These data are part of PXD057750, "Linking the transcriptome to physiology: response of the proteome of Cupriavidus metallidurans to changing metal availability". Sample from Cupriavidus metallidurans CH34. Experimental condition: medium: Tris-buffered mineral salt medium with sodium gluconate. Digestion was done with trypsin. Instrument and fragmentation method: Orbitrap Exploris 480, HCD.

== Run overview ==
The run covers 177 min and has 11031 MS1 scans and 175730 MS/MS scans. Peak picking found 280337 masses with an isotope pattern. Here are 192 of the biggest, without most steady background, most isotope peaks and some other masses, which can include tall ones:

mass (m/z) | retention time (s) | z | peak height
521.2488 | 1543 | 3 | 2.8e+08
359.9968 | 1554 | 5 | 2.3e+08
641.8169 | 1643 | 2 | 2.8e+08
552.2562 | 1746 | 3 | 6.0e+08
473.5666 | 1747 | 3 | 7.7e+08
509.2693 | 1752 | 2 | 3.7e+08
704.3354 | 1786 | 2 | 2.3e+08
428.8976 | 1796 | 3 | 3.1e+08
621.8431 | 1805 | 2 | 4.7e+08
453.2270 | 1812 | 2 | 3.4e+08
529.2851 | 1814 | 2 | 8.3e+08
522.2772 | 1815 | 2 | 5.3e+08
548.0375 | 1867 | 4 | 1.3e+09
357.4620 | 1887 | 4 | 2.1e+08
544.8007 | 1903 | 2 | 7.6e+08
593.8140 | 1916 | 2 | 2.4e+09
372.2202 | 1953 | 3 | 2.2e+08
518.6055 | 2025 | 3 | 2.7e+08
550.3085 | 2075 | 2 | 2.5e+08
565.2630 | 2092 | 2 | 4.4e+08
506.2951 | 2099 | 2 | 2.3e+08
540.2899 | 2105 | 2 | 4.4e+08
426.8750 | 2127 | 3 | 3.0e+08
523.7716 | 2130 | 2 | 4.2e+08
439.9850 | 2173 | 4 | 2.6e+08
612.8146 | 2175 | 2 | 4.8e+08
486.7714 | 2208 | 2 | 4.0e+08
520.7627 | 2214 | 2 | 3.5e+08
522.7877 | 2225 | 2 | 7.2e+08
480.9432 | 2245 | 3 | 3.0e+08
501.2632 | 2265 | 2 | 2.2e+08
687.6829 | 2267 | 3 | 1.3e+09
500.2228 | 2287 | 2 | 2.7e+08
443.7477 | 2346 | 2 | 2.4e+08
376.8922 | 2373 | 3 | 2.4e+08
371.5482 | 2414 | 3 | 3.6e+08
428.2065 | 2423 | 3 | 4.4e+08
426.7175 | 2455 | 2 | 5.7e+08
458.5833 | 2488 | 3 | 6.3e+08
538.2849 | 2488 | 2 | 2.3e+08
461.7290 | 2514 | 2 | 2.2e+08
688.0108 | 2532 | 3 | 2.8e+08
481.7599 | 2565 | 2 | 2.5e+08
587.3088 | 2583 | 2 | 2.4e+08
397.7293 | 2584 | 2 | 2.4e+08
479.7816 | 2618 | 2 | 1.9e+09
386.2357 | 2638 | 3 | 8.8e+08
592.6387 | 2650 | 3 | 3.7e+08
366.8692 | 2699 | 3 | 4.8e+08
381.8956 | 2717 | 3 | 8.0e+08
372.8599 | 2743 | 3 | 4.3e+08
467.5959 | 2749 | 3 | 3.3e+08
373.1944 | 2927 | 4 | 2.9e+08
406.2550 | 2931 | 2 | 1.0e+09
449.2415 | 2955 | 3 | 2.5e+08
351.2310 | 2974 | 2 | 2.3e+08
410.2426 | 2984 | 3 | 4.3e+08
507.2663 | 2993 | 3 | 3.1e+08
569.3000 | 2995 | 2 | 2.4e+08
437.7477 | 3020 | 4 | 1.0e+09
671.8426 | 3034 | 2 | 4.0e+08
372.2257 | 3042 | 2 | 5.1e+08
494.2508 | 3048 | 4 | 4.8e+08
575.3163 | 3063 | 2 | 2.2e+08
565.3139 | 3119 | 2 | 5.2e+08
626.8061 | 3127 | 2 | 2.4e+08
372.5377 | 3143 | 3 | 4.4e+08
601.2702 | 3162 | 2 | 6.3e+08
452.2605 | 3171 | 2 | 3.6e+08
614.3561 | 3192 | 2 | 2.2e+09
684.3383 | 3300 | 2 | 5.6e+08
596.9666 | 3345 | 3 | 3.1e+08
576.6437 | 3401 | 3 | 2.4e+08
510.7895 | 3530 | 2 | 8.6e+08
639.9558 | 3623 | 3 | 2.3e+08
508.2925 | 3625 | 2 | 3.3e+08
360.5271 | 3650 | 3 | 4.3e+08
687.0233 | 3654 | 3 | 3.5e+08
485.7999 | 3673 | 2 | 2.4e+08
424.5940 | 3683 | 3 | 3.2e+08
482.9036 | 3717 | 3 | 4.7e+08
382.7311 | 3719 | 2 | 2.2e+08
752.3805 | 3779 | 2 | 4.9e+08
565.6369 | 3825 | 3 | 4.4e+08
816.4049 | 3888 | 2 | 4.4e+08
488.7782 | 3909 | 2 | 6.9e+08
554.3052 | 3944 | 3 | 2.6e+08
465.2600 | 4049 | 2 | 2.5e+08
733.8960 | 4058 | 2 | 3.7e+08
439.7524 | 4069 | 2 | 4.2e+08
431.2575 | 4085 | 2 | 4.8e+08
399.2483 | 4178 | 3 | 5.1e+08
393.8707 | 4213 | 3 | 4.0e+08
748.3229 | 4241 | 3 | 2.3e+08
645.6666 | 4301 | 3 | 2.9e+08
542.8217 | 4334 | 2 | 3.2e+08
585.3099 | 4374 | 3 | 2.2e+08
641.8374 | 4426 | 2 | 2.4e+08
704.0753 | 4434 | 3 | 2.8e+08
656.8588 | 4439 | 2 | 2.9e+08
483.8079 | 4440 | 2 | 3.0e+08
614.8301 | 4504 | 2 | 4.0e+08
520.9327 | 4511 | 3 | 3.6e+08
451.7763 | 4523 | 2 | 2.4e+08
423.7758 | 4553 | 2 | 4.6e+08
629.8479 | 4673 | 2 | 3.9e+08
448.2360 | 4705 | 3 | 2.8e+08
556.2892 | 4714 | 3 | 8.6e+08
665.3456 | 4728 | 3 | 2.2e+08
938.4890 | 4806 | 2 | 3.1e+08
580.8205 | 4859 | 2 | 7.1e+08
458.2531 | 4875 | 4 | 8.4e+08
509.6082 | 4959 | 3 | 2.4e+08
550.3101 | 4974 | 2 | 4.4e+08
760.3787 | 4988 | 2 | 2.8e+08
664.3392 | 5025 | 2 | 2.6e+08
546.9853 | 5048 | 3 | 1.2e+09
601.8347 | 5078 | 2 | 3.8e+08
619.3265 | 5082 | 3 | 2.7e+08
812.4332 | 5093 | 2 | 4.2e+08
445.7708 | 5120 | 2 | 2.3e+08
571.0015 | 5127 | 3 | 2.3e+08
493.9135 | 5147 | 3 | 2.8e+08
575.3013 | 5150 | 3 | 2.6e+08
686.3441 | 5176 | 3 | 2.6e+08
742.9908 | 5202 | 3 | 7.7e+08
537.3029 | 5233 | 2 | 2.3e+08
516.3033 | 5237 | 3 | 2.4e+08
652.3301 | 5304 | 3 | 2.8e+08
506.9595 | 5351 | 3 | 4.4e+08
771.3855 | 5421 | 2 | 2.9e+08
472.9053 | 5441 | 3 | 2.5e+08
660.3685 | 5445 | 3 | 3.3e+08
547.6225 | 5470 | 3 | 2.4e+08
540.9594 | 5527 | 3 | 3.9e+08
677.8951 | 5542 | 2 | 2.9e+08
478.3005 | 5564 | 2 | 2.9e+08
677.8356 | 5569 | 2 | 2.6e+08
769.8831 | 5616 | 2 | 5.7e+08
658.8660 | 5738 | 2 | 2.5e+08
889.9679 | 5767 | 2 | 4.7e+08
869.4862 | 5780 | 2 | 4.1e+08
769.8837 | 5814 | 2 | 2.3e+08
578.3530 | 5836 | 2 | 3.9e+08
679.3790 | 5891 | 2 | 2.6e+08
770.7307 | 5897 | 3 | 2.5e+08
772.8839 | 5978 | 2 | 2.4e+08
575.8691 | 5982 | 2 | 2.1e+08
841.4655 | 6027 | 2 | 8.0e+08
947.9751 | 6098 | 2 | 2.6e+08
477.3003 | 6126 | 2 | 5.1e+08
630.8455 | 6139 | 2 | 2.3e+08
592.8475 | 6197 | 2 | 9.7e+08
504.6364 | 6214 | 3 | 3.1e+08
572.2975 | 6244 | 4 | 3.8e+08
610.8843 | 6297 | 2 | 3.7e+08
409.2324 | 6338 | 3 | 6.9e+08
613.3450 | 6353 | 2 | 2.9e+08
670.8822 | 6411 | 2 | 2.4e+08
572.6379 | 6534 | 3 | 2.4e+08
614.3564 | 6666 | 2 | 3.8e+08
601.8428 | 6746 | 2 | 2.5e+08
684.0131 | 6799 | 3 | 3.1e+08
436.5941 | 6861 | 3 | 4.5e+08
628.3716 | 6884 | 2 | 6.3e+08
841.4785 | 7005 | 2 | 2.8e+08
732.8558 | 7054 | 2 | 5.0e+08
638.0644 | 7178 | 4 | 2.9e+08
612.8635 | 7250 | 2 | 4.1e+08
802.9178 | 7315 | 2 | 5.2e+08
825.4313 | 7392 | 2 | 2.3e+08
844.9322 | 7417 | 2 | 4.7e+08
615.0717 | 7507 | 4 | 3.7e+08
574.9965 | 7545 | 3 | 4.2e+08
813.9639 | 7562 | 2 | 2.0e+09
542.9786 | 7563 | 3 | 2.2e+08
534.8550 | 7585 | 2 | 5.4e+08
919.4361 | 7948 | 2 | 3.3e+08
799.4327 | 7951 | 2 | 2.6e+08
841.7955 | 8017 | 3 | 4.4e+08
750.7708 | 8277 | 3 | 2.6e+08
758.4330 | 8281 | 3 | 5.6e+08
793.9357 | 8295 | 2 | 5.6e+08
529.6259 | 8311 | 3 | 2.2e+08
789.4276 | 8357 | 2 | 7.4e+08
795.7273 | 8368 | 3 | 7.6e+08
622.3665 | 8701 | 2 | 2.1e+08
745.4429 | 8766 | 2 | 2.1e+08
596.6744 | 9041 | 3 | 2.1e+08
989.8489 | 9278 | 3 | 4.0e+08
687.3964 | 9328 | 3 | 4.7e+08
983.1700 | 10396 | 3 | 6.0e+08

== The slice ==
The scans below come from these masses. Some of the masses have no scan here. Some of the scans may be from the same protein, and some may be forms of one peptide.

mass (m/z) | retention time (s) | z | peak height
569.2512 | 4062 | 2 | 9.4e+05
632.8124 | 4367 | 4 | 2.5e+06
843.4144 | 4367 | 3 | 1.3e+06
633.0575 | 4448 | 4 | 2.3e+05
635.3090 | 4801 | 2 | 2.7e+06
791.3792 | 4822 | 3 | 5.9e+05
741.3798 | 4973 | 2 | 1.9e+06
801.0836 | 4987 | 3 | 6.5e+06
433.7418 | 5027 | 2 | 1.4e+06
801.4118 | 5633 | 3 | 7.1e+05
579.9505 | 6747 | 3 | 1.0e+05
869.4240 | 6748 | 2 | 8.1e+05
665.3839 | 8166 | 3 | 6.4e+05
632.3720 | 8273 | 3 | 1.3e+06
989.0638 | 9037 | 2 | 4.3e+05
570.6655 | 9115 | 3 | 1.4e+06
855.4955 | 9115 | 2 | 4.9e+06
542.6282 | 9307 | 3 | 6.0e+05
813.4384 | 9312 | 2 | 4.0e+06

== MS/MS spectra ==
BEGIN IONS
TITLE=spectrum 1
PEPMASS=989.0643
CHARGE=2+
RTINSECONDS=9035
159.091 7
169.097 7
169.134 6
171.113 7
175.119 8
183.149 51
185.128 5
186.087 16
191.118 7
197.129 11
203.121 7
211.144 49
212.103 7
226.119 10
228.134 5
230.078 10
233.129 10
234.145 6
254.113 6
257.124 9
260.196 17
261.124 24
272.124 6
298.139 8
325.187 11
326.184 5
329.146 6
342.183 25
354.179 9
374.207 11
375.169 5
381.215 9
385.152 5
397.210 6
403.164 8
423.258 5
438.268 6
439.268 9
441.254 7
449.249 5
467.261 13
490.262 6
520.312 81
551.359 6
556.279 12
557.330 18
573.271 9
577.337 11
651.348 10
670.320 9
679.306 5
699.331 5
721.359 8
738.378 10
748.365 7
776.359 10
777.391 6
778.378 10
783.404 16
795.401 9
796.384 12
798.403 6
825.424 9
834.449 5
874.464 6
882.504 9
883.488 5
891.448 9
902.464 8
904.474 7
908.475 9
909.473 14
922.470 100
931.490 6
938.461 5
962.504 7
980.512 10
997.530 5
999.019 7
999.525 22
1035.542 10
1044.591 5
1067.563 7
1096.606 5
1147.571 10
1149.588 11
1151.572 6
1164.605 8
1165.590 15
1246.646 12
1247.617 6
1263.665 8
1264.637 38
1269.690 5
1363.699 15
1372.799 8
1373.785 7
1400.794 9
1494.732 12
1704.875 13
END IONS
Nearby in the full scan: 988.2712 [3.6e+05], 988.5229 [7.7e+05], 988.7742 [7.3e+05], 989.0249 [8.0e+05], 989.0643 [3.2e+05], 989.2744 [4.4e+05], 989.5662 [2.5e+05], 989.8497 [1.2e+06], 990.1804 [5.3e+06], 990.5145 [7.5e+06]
Candidate: (pyro)-QRNPELPLIVGSLPVFSK
Reliability: good, 90%
Protein: ABC superfamily transporter subunit (Periplasmic-binding component) (yejA, Q1LLF1)
Assignments: {"y2": 234.145, "y3": 381.215, "y5": 577.337, "b6": 721.359, "b8": 931.490, "b9": 1044.591, "b12-H2O": 1269.690, "a13": 1372.799, "b13": 1400.794}
Likely also present: GAGPALNDVLAGQVPIMVDNLPSSMPYIK [z=3] - b3 186.087, y2 260.196, b5 354.179, y3 423.258, b6 467.261, y4 520.312, b9 795.401, y7 825.424, y8 922.470, b13 1164.605, y11 1264.637, y12 1363.699, y13 1494.732, y15 1704.875

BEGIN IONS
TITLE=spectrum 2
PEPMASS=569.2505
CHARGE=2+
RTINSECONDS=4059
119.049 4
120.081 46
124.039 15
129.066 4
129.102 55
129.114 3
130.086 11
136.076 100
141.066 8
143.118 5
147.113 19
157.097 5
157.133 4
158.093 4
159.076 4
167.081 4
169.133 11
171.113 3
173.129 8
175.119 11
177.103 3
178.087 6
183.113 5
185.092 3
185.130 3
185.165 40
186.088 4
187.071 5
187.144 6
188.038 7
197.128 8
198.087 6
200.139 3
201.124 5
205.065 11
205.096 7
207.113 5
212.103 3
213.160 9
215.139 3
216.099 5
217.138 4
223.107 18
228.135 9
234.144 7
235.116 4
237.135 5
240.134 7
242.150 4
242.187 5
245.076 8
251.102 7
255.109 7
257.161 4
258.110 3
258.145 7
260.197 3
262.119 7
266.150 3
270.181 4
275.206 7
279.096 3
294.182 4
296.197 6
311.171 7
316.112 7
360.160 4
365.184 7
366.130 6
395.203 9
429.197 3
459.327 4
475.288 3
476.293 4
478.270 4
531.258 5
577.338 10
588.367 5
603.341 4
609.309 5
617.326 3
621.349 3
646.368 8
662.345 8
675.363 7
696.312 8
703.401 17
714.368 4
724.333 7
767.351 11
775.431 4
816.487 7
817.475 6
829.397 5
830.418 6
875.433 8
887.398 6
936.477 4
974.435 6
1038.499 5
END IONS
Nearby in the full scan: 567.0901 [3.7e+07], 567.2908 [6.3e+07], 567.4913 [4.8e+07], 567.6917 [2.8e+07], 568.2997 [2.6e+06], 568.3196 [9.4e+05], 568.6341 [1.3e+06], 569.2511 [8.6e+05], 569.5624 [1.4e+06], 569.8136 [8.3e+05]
Candidate: YSYDMLMSK
Reliability: firm, 99%
Protein: ABC superfamily transporter subunit (Periplasmic-binding component) (yejA, Q1LLF1)
Assignments: {"y1-H2O": 129.102, "y1-NH3": 130.086, "Imm-Y": 136.076, "y1": 147.113, "a2": 223.107, "y2": 234.144, "b2": 251.102, "internal DML": 360.160, "y3": 365.184, "internal SYD": 366.130, "y4": 478.270, "y5": 609.309, "y6": 724.333, "y7": 887.398, "y8": 974.435}
Likely also present: LVGM(ox)NPVVVHGGGPQIDEALKK [z=4] - b2 213.160, b3 270.181, y2 275.206, y4 459.327, b5 531.258, y5 588.367, y6 703.401

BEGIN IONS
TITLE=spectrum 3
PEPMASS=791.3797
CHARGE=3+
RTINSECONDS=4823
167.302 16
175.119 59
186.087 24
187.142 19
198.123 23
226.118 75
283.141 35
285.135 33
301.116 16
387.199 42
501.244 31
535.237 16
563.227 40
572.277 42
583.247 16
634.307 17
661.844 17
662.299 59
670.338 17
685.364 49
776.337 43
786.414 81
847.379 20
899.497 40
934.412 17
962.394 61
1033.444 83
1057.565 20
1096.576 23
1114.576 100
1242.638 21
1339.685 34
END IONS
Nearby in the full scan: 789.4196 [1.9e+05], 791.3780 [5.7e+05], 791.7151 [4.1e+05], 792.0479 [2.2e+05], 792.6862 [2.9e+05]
Candidate: HFDYVNADAPQGGTLTLANPDR
Reliability: firm, 99%
Protein: ABC superfamily transporter subunit (Periplasmic-binding component) (yejA, Q1LLF1)
Assignments: {"y1": 175.119, "internal NA": 186.087, "internal PQ-CO": 198.123, "internal PQ": 226.118, "internal PQG": 283.141, "b2": 285.135, "internal NAD": 301.116, "y3": 387.199, "y4": 501.244, "b4": 563.227, "y5": 572.277, "y13-NH3 2+": 661.844, "b5": 662.299, "y6": 685.364, "b6": 776.337, "y7": 786.414, "b7": 847.379, "y8": 899.497, "a8": 934.412, "b8": 962.394, "b9": 1033.444, "y10": 1057.565, "y11-H2O": 1096.576, "y11": 1114.576, "y12": 1242.638, "y13": 1339.685}

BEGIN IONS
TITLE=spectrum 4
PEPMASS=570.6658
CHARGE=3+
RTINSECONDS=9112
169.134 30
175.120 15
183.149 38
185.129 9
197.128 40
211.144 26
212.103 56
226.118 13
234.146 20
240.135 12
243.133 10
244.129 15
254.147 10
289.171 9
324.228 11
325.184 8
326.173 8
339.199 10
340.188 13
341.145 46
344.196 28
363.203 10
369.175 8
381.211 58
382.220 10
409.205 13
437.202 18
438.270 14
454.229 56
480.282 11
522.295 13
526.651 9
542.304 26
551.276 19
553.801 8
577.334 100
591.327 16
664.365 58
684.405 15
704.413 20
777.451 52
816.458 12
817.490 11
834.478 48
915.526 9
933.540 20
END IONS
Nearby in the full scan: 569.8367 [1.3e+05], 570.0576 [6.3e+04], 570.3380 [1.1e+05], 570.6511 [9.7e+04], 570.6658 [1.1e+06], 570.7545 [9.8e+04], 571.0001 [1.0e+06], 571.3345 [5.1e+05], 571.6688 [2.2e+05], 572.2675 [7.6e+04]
Relative to scan 1, the neutral mass is about 267.14 Da lighter. Recurring here: that scan's y2, y3 and y5. Shifted by that mass: scan 1's b6 to 454.229 (b4 here), b8 to 664.365 (b6 here), b9 to 777.451 (b7 here).
Candidate: NPELPLIVGSLPVFSK
Reliability: firm, 99%
Protein: ABC superfamily transporter subunit (Periplasmic-binding component) (yejA, Q1LLF1)
Assignments: {"internal PV-CO": 169.134, "internal LP-CO": 183.149, "internal PV": 197.128, "internal LP": 211.144, "b2": 212.103, "internal VGS-H2O": 226.118, "y2": 234.146, "internal EL": 243.133, "internal VGS": 244.129, "y5 2+": 289.171, "internal LPL": 324.228, "internal PEL": 340.188, "b3": 341.145, "internal PVF": 344.196, "y3-H2O": 363.203, "y3": 381.211, "b4-NH3": 437.202, "b4": 454.229, "y4": 480.282, "b5": 551.276, "y5": 577.334, "b6": 664.365, "b7": 777.451, "y8-H2O": 816.458, "y8": 834.478, "b9-H2O": 915.526, "b9": 933.540}

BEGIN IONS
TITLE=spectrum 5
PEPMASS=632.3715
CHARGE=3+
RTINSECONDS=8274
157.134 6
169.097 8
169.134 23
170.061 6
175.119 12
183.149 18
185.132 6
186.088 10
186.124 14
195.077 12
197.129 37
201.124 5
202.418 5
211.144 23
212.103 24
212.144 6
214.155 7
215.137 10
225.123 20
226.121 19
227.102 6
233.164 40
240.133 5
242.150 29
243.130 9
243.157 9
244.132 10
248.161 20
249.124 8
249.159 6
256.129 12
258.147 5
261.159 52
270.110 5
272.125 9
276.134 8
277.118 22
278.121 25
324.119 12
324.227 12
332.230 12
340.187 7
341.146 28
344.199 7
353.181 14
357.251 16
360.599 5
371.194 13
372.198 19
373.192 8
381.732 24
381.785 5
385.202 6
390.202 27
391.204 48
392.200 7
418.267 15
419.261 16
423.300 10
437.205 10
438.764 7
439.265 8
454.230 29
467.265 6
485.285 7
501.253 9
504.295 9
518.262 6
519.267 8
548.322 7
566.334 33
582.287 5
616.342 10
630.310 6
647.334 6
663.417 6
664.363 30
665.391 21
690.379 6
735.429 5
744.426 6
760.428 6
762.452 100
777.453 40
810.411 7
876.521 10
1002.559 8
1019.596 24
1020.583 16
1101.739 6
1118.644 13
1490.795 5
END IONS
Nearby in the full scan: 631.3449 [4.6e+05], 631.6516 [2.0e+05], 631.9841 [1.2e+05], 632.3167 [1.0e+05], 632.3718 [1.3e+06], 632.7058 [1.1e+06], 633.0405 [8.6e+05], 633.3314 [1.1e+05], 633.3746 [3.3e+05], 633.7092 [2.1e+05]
Against scan 4, the neutral mass is about 185.12 Da heavier. Recurring here: that scan's b2, b3, b4, b6 and b7. Shifted by that mass, divided by the ion's charge: scan 4's y2 to 419.261 (y3 here), y3 to 566.334 (y4 here), y4 to 665.391 (y5 here), y5 to 762.452 (y6 here), y5 2+ to 381.732 (y6 2+ here).
Candidate: NPELPLIVGSLPVFSKK(cam)
Reliability: tentative, 55%
Other possibilities: NPELPLIVGSLPVFSK(cam)K [speculative, 20%]
These differ only in where the modification sits.
Protein: ABC superfamily transporter subunit (Periplasmic-binding component) (yejA, Q1LLF1), if the peptide is right
Assignments, taking the likeliest candidate: {"y1-H2O": 186.124, "b2-NH3": 195.077, "b2": 212.103, "internal VGS-H2O": 226.121, "internal GSL-H2O": 240.133, "internal VGS": 244.132, "internal GSL": 258.147, "b3-NH3": 324.119, "internal LPL": 324.227, "y2": 332.230, "internal PEL": 340.187, "b3": 341.146, "internal PVF": 344.199, "y6 2+": 381.732, "y3": 419.261, "internal PLIV": 423.300, "b4-NH3": 437.205, "b4": 454.230, "y4-H2O": 548.322, "y4": 566.334, "b6-NH3": 647.334, "b6": 664.363, "y5": 665.391, "y6-H2O": 744.426, "b7-NH3": 760.428, "y6": 762.452, "b7": 777.453, "b8": 876.521, "b10-H2O": 1002.559, "y9": 1019.596, "b10": 1020.583, "y10": 1118.644}

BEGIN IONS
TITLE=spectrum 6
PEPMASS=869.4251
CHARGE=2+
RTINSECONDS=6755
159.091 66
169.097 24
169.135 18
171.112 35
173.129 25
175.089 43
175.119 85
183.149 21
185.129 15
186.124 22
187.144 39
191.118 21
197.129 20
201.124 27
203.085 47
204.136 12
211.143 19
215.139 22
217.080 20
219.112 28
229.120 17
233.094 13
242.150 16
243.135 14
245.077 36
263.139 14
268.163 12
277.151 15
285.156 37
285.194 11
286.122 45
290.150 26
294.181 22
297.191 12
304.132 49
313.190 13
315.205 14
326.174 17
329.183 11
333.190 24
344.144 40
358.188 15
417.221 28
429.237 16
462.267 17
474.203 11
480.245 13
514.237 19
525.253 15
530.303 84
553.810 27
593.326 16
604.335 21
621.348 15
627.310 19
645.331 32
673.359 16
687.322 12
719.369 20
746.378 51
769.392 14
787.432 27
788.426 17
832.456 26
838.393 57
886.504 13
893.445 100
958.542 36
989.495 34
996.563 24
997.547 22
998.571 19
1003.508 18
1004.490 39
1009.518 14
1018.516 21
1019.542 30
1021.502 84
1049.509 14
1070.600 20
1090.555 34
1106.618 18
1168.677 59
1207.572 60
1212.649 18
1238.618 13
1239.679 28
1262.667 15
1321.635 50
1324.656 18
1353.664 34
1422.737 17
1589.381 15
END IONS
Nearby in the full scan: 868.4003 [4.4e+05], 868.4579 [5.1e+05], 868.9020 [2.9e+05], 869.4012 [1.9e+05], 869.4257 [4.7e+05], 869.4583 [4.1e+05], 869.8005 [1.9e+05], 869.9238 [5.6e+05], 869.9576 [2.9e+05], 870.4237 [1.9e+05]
Candidate: AMTLNWQFTDLNQR
Reliability: firm, 99%
Protein: Linear primary-alkylsulfatase (Rmet_2149, Q1LLE8)
Assignments: {"Imm-W": 159.091, "a2": 175.089, "y1": 175.119, "b2": 203.085, "b3-H2O": 286.122, "b3": 304.132, "internal TLN": 329.183, "b5-NH3": 514.237, "y4": 530.303, "y5": 645.331, "y6": 746.378, "y7": 893.445, "y8": 1021.502}
Likely also present: AFAAVAGDRPIAVYITSDGNAIVGTR [z=3] - b2 219.112, b3 290.150, y3 333.190, y10 989.495, b13 1239.679

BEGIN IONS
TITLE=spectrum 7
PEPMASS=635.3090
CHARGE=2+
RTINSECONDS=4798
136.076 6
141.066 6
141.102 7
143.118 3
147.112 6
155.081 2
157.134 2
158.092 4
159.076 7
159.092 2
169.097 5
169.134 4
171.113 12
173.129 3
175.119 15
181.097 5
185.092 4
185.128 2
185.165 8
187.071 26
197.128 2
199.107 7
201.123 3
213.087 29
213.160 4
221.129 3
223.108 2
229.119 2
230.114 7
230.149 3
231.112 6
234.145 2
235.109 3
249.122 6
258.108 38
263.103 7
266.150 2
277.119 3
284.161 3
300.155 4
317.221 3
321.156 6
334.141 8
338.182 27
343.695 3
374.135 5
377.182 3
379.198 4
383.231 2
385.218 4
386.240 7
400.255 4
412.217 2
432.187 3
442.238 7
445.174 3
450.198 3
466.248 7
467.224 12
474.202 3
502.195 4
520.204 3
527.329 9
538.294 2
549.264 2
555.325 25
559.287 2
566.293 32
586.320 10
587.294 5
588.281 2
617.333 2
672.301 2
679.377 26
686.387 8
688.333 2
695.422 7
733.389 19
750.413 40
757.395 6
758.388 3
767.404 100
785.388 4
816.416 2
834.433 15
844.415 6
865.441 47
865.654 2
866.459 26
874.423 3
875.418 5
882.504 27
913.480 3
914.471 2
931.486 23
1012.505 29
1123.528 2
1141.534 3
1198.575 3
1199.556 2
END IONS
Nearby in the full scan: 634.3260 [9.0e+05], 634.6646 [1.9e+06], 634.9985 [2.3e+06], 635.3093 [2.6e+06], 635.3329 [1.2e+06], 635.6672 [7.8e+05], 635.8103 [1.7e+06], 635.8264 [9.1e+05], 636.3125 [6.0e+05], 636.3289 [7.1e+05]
Candidate: AGEFDAIVEYR
Reliability: firm, 99%
Protein: ABC superfamily transporter subunit (Periplasmic-binding component) (yejA, Q1LLF1)
Assignments: {"Imm-Y": 136.076, "y1-NH3": 158.092, "y1": 175.119, "a3": 230.114, "b3": 258.108, "internal DAI": 300.155, "y2-NH3": 321.156, "internal GEF": 334.141, "y2": 338.182, "y3-NH3": 450.198, "y3": 467.224, "b5-H2O": 502.195, "b5": 520.204, "y4-NH3": 549.264, "y4": 566.293, "y5": 679.377, "y6-NH3": 733.389, "y6": 750.413, "b8-H2O": 785.388, "y7": 865.441, "y8": 1012.505, "y10": 1198.575}

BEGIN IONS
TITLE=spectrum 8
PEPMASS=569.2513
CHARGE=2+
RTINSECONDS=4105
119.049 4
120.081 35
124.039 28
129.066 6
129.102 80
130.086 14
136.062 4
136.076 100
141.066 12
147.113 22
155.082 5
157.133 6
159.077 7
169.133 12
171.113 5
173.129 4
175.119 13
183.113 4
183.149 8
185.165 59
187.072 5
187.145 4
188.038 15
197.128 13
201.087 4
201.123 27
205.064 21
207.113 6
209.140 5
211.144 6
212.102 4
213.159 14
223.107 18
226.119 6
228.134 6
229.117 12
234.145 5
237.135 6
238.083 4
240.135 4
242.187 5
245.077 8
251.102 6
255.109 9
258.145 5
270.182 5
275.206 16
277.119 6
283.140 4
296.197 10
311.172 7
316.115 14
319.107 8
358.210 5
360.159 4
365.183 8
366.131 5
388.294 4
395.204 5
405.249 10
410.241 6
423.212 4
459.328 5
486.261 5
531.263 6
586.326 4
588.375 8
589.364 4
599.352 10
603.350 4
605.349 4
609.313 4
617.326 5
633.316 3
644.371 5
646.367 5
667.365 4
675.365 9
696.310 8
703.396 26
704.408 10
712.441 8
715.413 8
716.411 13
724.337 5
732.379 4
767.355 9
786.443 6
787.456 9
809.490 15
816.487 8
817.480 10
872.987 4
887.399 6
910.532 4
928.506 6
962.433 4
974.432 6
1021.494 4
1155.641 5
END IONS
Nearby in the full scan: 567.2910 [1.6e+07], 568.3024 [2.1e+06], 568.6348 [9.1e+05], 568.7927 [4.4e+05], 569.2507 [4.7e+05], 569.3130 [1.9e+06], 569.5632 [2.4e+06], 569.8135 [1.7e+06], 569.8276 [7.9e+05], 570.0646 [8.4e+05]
The same precursor as scan 2. Shared peaks include that scan's b2, y1, y2, y3, y5, y6, y7 and y8.
Candidate: YSYDMLMSK
Reliability: firm, 99%
Protein: ABC superfamily transporter subunit (Periplasmic-binding component) (yejA, Q1LLF1)
Assignments: {"y1-H2O": 129.102, "y1-NH3": 130.086, "Imm-Y": 136.076, "y1": 147.113, "a2": 223.107, "y2": 234.145, "b2": 251.102, "y3": 365.183, "y5": 609.313, "y6": 724.337, "y7": 887.399, "y8": 974.432}
Likely also present: LVGM(ox)NPVVVHGGGPQIDEALKK [z=4] - b2 213.159, b3 270.182, y2 275.206, y3 388.294, y4 459.328, b5 531.263, y5 588.375, y6 703.396, y7 816.487, y11 1155.641

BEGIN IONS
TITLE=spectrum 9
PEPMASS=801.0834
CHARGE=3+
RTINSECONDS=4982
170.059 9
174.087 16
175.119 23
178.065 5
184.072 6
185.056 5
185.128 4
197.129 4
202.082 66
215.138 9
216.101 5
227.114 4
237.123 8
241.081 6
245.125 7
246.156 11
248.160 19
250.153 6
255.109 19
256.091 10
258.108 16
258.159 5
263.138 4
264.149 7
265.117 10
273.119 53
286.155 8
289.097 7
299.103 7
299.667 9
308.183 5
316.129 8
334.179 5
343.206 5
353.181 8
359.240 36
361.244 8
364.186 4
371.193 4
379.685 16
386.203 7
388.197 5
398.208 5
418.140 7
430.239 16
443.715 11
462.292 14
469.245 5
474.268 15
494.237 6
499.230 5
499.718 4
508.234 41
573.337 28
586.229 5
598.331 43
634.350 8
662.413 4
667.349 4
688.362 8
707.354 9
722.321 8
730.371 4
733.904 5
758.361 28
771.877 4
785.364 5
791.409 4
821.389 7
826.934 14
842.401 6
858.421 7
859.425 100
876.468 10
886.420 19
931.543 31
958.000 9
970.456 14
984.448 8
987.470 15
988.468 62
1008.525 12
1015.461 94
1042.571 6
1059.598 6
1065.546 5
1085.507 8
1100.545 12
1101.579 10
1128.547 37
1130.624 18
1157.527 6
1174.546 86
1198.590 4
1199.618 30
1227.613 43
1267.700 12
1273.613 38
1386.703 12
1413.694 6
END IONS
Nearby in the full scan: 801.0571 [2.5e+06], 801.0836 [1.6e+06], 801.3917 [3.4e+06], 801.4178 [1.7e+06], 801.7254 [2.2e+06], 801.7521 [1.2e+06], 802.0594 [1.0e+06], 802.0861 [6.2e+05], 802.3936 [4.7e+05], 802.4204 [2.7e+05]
Candidate: NSALTYVADAQHAQPTATVTLTK
Reliability: firm, 99%
Protein: Linear primary-alkylsulfatase (Rmet_2149, Q1LLE8)
Assignments: {"a2": 174.087, "b2-H2O": 184.072, "b2-NH3": 185.056, "b2": 202.082, "a3": 245.125, "y2": 248.160, "b3-H2O": 255.109, "b3-NH3": 256.091, "internal ADA": 258.108, "b3": 273.119, "y3": 361.244, "internal TYV": 364.186, "internal PTAT": 371.193, "b4": 386.203, "y4": 462.292, "b5-H2O": 469.245, "y12 2+": 634.350, "y6": 662.413, "y14 2+": 733.904, "y15 2+": 791.409, "y16 2+": 826.934, "y17 2+": 876.468, "y9": 931.543, "y18 2+": 958.000, "b10-H2O": 988.468, "y19 2+": 1008.525, "y10-NH3": 1042.571, "y10": 1059.598, "y12": 1267.700}
Likely also present: RVSSPAC(cam)QEIVWEGNDVDLAR [z=3] - y1 175.119, y2 246.156, b3 343.206, y3 359.240, b4 430.239, y4 474.268, y5 573.337, b6 598.331, y6 688.362, b7 758.361, y8 859.425, b8 886.420, b9 1015.461, b10 1128.547, y10 1174.546, b11 1227.613, y11 1273.613, y12 1386.703, b12 1413.694

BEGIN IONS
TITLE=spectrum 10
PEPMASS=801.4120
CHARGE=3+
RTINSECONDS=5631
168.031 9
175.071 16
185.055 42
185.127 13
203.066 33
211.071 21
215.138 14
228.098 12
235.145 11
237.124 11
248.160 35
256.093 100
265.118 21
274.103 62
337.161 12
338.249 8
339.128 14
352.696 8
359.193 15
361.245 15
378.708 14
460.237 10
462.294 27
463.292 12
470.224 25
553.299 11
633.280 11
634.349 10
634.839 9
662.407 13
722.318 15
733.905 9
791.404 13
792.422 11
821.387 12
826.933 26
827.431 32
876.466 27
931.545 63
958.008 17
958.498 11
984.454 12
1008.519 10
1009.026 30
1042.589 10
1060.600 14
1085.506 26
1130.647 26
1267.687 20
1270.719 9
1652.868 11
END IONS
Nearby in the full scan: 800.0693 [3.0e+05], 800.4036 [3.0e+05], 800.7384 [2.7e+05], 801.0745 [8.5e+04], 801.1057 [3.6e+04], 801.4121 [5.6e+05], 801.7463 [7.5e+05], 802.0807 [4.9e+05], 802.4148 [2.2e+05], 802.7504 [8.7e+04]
Compared with scan 9, this peptide measures about 0.99 Da heavier. The peaks in common include scan 9's y12, y12 2+, y14 2+, y15 2+, y16 2+, y17 2+, y18 2+ and y19 2+. Shifted by that mass: scan 9's b2 to 203.066, b3 to 274.103.
Candidate: N(deam)SALTYVADAQHAQPTATVTLTK
Reliability: good, 90%
Protein: Linear primary-alkylsulfatase (Rmet_2149, Q1LLE8)
Assignments: {"a2": 175.071, "b2-H2O": 185.055, "internal AL": 185.127, "b2": 203.066, "internal LT": 215.138, "internal TY-CO": 237.124, "y2": 248.160, "b3-H2O": 256.093, "internal TY": 265.118, "b3": 274.103, "internal AQH": 337.161, "y3": 361.245, "y4": 462.294, "b5-H2O": 470.224, "b6-H2O": 633.280, "y12 2+": 634.349, "y6": 662.407, "y14 2+": 733.905, "y15 2+": 791.404, "y16 2+": 826.933, "y16 2+ 13C": 827.431, "y17 2+": 876.466, "y9": 931.545, "y18 2+": 958.008, "y19 2+": 1008.519, "y10-NH3": 1042.589, "y11": 1130.647, "y12": 1267.687, "y16": 1652.868}

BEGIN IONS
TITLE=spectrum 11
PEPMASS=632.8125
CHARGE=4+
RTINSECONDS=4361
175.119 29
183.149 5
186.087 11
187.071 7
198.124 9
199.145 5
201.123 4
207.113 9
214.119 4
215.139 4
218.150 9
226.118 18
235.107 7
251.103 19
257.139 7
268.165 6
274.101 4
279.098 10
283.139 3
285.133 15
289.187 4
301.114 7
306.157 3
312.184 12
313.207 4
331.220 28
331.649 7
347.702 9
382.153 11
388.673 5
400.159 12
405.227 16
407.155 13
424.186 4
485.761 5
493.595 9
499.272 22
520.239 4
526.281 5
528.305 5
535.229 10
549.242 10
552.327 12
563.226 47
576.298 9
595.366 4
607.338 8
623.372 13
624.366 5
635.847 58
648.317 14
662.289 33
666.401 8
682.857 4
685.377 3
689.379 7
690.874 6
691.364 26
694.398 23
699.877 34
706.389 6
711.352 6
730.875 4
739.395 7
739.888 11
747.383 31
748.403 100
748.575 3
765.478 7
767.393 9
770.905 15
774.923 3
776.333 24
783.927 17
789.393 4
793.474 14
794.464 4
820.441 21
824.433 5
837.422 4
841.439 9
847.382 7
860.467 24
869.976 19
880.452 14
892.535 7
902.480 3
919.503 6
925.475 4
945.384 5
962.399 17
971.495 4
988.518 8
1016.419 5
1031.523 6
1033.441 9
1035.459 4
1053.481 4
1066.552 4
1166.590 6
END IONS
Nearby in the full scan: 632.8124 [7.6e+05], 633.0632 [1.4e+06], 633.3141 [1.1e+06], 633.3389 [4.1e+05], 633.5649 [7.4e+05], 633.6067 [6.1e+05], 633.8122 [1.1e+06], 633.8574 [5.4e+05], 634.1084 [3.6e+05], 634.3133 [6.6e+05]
Compared with scan 3, this peptide measures about 156.10 Da heavier. Recurring here: scan 3's b2, b4, b5, b6, b7, b8, b9 and y1.
Candidate: HFDYVNADAPQGGTLTLANPDRR
Reliability: firm, 99%
Protein: ABC superfamily transporter subunit (Periplasmic-binding component) (yejA, Q1LLF1)
Assignments: {"y1": 175.119, "internal NA": 186.087, "internal AD": 187.071, "internal PQ-CO": 198.124, "internal VN": 214.119, "internal TL": 215.139, "internal PQ": 226.118, "internal DY-CO": 251.103, "a2": 257.139, "internal DY": 279.098, "internal PQG": 283.139, "b2": 285.133, "internal NAD": 301.114, "y2-H2O": 313.207, "y2": 331.220, "b5 2+": 331.649, "b3-H2O": 382.153, "b6 2+": 388.673, "b3": 400.159, "y11 3+": 405.227, "b7 2+": 424.186, "y14 3+": 499.272, "y4-NH3": 526.281, "y9 2+": 528.305, "a4": 535.229, "b4": 563.226, "y11 2+": 607.338, "y12 2+": 635.847, "b5": 662.289, "y13-H2O 2+": 690.874, "y13-NH3 2+": 691.364, "y13 2+": 699.877, "y6-NH3": 711.352, "y14-H2O 2+": 739.395, "y14-NH3 2+": 739.888, "y14 2+": 748.403, "y15-H2O 2+": 774.923, "b6": 776.333, "y15 2+": 783.927, "y7-NH3": 824.433, "y16 2+": 841.439, "b7": 847.382, "y8-NH3": 925.475, "b8-NH3": 945.384, "b8": 962.399, "b9-NH3": 1016.419, "b9": 1033.441}
Likely also present: RLPANAAVVVENRPGAGGIIGTEAAK [z=4] - y2 218.150, y3 289.187, b5 552.327, y6 576.298, y7 689.379, b7 694.398, b8 793.474, b9 892.535

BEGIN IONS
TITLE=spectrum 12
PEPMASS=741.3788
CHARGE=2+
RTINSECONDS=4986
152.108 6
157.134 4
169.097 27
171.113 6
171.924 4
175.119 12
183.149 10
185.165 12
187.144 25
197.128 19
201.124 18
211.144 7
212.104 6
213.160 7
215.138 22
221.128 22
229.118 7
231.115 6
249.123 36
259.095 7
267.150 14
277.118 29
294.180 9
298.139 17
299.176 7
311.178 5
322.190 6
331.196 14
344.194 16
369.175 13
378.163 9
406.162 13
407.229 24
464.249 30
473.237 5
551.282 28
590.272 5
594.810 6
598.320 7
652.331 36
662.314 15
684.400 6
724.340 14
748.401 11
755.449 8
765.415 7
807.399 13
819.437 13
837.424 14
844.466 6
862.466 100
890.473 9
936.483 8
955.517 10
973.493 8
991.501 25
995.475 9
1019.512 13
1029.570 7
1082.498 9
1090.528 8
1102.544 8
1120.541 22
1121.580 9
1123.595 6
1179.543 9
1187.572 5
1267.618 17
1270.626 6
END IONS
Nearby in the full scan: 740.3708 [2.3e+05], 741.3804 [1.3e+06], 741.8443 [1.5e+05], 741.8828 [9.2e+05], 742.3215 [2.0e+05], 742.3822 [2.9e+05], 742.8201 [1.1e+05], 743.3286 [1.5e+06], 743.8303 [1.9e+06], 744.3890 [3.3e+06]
Candidate: LTFEEPITSGPYK
Reliability: firm, 99%
Protein: ABC superfamily transporter subunit (Periplasmic-binding component) (yejA, Q1LLF1)
Assignments: {"internal PI-CO": 183.149, "a2": 187.144, "b2-H2O": 197.128, "internal PI": 211.144, "b2": 215.138, "internal TF-CO": 221.128, "internal TF-H2O": 231.115, "internal TF": 249.123, "internal FE": 277.118, "b3-H2O": 344.194, "internal TFE": 378.163, "internal FEE": 406.162, "y3": 407.229, "y4": 464.249, "b4-H2O": 473.237, "y5": 551.282, "y6": 652.331, "y7": 765.415, "y8-H2O": 844.466, "y8": 862.466, "y9-H2O": 973.493, "y9": 991.501, "y10-H2O": 1102.544, "y10": 1120.541, "y11": 1267.618}

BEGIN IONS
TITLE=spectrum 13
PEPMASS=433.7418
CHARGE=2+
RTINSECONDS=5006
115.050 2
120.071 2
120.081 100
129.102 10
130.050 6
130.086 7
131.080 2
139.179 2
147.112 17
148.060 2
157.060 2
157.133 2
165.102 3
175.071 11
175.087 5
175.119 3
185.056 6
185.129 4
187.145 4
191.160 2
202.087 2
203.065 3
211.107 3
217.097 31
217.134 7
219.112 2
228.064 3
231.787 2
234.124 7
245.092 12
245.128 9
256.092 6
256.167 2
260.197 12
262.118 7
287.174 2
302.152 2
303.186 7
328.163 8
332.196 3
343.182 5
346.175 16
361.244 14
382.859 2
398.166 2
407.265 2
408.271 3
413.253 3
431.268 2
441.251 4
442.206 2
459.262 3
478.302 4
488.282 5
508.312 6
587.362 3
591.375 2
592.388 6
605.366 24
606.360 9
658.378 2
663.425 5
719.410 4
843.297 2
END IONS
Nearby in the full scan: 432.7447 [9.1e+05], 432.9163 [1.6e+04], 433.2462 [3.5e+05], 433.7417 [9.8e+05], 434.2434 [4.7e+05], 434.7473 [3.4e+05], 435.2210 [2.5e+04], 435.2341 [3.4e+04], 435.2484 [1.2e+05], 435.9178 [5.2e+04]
Candidate: FNPFTLK
Reliability: firm, 99%
Protein: ABC superfamily transporter subunit (Periplasmic-binding component) (yejA, Q1LLF1)
Assignments: {"Imm-F": 120.081, "y1-H2O": 129.102, "y1-NH3": 130.086, "y1": 147.112, "internal PF-CO": 217.134, "a2": 234.124, "b2-NH3": 245.092, "internal PF": 245.128, "y2": 260.197, "b2": 262.118, "y5 2+": 303.186, "internal PFT-H2O": 328.163, "internal PFT": 346.175, "y3": 361.244, "internal PFTL": 459.262, "y4": 508.312, "y5": 605.366, "y6": 719.410}

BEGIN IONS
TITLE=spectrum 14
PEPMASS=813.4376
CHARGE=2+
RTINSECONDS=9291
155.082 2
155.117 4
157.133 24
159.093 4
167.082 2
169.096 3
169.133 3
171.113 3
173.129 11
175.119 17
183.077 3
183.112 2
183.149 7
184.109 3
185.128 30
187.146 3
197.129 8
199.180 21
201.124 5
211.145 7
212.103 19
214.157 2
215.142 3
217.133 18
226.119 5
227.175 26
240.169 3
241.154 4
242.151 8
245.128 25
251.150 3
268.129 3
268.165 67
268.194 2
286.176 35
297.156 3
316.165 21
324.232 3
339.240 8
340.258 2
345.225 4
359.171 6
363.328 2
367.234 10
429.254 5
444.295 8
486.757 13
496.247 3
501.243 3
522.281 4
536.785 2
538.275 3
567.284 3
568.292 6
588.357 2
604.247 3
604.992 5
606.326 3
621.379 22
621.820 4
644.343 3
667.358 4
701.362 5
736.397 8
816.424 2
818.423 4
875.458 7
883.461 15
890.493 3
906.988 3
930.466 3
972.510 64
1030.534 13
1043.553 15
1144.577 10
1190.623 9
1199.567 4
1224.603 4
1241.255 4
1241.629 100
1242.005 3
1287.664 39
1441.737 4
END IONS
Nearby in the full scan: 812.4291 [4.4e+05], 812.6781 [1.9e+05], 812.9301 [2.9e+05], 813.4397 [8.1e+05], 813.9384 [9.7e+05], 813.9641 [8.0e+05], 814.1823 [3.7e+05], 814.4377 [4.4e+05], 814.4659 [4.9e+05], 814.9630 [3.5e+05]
Candidate: ALTVPNFFDYLAVR
Reliability: firm, 99%
Protein: Linear primary-alkylsulfatase (Rmet_2149, Q1LLE8)
Assignments: {"a2": 157.133, "internal VP-CO": 169.133, "internal AV": 171.113, "internal TV-CO": 173.129, "y1": 175.119, "internal TV-H2O": 183.112, "internal PN-CO": 184.109, "b2": 185.128, "internal VP": 197.129, "internal TV": 201.124, "internal PN": 212.103, "b3-H2O": 268.165, "b3": 286.176, "y3": 345.225, "internal PNF": 359.171, "b4-H2O": 367.234, "y6": 736.397, "y7": 883.461, "y8": 1030.534, "y9": 1144.577, "y10-NH3": 1224.603, "y10": 1241.629, "y12": 1441.737}
Likely also present: LIIPFAPGGTTDIVGR [z=2] - b2 227.175, b3 340.258, y4 444.295, y9 875.458, y10 972.510, y11 1043.553, y12 1190.623, y13 1287.664

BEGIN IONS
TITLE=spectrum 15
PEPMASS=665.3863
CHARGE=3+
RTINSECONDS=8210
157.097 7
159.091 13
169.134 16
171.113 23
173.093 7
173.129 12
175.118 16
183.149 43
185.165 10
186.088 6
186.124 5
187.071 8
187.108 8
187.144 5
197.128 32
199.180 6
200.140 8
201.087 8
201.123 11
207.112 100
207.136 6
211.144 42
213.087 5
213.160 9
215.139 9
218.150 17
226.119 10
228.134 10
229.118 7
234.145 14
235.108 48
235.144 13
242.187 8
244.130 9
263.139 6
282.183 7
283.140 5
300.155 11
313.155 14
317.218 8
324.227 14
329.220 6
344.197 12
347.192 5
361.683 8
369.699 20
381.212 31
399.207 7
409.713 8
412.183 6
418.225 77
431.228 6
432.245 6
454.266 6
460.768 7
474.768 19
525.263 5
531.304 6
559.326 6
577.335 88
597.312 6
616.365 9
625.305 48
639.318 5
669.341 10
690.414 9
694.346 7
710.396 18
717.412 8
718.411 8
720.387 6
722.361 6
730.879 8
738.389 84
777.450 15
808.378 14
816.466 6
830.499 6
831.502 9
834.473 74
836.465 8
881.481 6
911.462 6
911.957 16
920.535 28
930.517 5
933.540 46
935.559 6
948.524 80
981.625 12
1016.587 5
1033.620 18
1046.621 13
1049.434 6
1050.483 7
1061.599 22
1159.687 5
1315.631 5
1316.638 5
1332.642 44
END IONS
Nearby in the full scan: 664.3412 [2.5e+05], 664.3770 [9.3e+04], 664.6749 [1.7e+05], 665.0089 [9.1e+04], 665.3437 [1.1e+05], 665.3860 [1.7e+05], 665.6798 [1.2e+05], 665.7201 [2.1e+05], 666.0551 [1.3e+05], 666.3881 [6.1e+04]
Against scan 1, the neutral mass is about 17.02 Da heavier. Shared peaks include that scan's y2, y3 and y5. Shifted by that mass: scan 1's b6 to 738.389, b8 to 948.524, b9 to 1061.599.
Candidate: QRNPELPLIVGSLPVFSK
Reliability: firm, 99%
Protein: ABC superfamily transporter subunit (Periplasmic-binding component) (yejA, Q1LLF1)
Assignments: {"internal VG": 157.097, "internal PV-CO": 169.134, "internal SL-CO": 173.129, "internal LP-CO": 183.149, "internal IV-CO": 185.165, "internal PV": 197.128, "internal SL": 201.123, "internal FS-CO": 207.112, "internal LP": 211.144, "internal IV": 213.160, "internal VGS-H2O": 226.119, "y2": 234.145, "internal FS": 235.108, "internal VGS": 244.130, "b5 2+": 313.155, "internal LPL": 324.227, "internal PVF": 344.197, "b6 2+": 369.699, "y3": 381.212, "b3": 399.207, "b7-NH3 2+": 409.713, "b7 2+": 418.225, "internal PVFS": 431.228, "b8 2+": 474.768, "b9 2+": 531.304, "y5-H2O": 559.326, "y5": 577.335, "a5": 597.312, "b5": 625.305, "y6": 690.414, "a6": 710.396, "b6-H2O": 720.387, "b6": 738.389, "y7": 777.450, "y8-H2O": 816.466, "y8": 834.473, "a8": 920.535, "b8-H2O": 930.517, "y9": 933.540, "b8": 948.524, "a9": 1033.620, "y10": 1046.621, "b9": 1061.599}
Likely also present: SPVM(ox)SVGEDEILTAIDGLK [z=3] - y3 317.218, y4 432.245, y6 616.365, y7 717.412, y8 830.499

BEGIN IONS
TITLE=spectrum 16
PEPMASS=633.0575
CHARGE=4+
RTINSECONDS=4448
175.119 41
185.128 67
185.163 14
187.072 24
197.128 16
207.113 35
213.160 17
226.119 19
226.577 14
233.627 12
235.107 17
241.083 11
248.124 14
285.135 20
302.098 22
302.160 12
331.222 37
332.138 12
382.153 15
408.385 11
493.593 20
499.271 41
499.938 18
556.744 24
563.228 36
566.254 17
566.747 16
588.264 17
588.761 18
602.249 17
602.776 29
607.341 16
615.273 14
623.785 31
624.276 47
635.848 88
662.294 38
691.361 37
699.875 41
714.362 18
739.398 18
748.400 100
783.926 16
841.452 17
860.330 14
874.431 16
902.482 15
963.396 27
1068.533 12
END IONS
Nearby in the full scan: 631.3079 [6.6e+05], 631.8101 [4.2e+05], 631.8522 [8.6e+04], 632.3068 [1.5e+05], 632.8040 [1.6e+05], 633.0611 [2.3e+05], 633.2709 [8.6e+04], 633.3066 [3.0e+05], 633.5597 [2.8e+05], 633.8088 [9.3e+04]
Relative to scan 11, the neutral mass is about 0.98 Da heavier. Shared peaks include that scan's y1, y2, y11 2+, y12 2+, y13 2+, y14 2+, y14 3+ and y15 2+. Moved by the same mass: scan 11's b8 to 963.396.
Candidate: HFDYVN(deam)ADAPQGGTLTLANPDRR
Reliability: good, 90%
Protein: ABC superfamily transporter subunit (Periplasmic-binding component) (yejA, Q1LLF1)
Assignments: {"y1": 175.119, "internal LA": 185.128, "internal N(deam)A": 187.072, "internal PQ": 226.119, "b2": 285.135, "internal N(deam)AD": 302.098, "y2": 331.222, "b3-H2O": 382.153, "y14 3+": 499.271, "b4": 563.228, "y11 2+": 607.341, "y12 2+": 635.848, "b5": 662.294, "y13-NH3 2+": 691.361, "y13 2+": 699.875, "y14-H2O 2+": 739.398, "y14 2+": 748.400, "y15 2+": 783.926, "y7": 841.452, "b8": 963.396}

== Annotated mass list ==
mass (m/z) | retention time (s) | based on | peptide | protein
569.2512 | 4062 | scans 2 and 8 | YSYDMLMSK | yejA
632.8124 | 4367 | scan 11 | HFDYVNADAPQGGTLTLANPDRR | yejA
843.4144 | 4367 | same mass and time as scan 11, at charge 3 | HFDYVNADAPQGGTLTLANPDRR | yejA
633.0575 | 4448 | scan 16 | HFDYVN(deam)ADAPQGGTLTLANPDRR | yejA
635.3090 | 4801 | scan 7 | AGEFDAIVEYR | yejA
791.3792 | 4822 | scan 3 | HFDYVNADAPQGGTLTLANPDR | yejA
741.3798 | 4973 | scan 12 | LTFEEPITSGPYK | yejA
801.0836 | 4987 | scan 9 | NSALTYVADAQHAQPTATVTLTK | Linear primary-alkylsulfatase (Q1LLE8)
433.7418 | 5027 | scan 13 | FNPFTLK | yejA
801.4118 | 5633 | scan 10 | N(deam)SALTYVADAQHAQPTATVTLTK | Linear primary-alkylsulfatase (Q1LLE8)
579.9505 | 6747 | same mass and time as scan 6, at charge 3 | AMTLNWQFTDLNQR | Linear primary-alkylsulfatase (Q1LLE8)
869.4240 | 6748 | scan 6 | AMTLNWQFTDLNQR | Linear primary-alkylsulfatase (Q1LLE8)
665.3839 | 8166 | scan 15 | QRNPELPLIVGSLPVFSK | yejA
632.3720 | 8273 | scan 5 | NPELPLIVGSLPVFSKK(cam) (uncertain) | yejA, if the peptide is right
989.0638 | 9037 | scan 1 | (pyro)-QRNPELPLIVGSLPVFSK | yejA
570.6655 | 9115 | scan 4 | NPELPLIVGSLPVFSK | yejA
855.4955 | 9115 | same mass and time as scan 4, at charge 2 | NPELPLIVGSLPVFSK | yejA
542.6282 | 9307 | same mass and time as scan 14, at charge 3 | ALTVPNFFDYLAVR | Linear primary-alkylsulfatase (Q1LLE8)
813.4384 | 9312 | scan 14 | ALTVPNFFDYLAVR | Linear primary-alkylsulfatase (Q1LLE8)

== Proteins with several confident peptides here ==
- Scans 1, 2, 3, 4, 7, 8, 11, 12, 13, 15 and 16: 8 peptides of ABC superfamily transporter subunit (Periplasmic-binding component) (yejA, Q1LLF1). These scans cover residues 93-115, 121-127, 193-201, 231-248, 259-271 and 323-333 of its 661 residues. Scan 5 may belong here too.
- Scans 6, 9, 10 and 14: 3 peptides of Linear primary-alkylsulfatase (Rmet_2149, Q1LLE8). These scans cover residues 537-550, 560-573 and 580-602 of its 657 residues.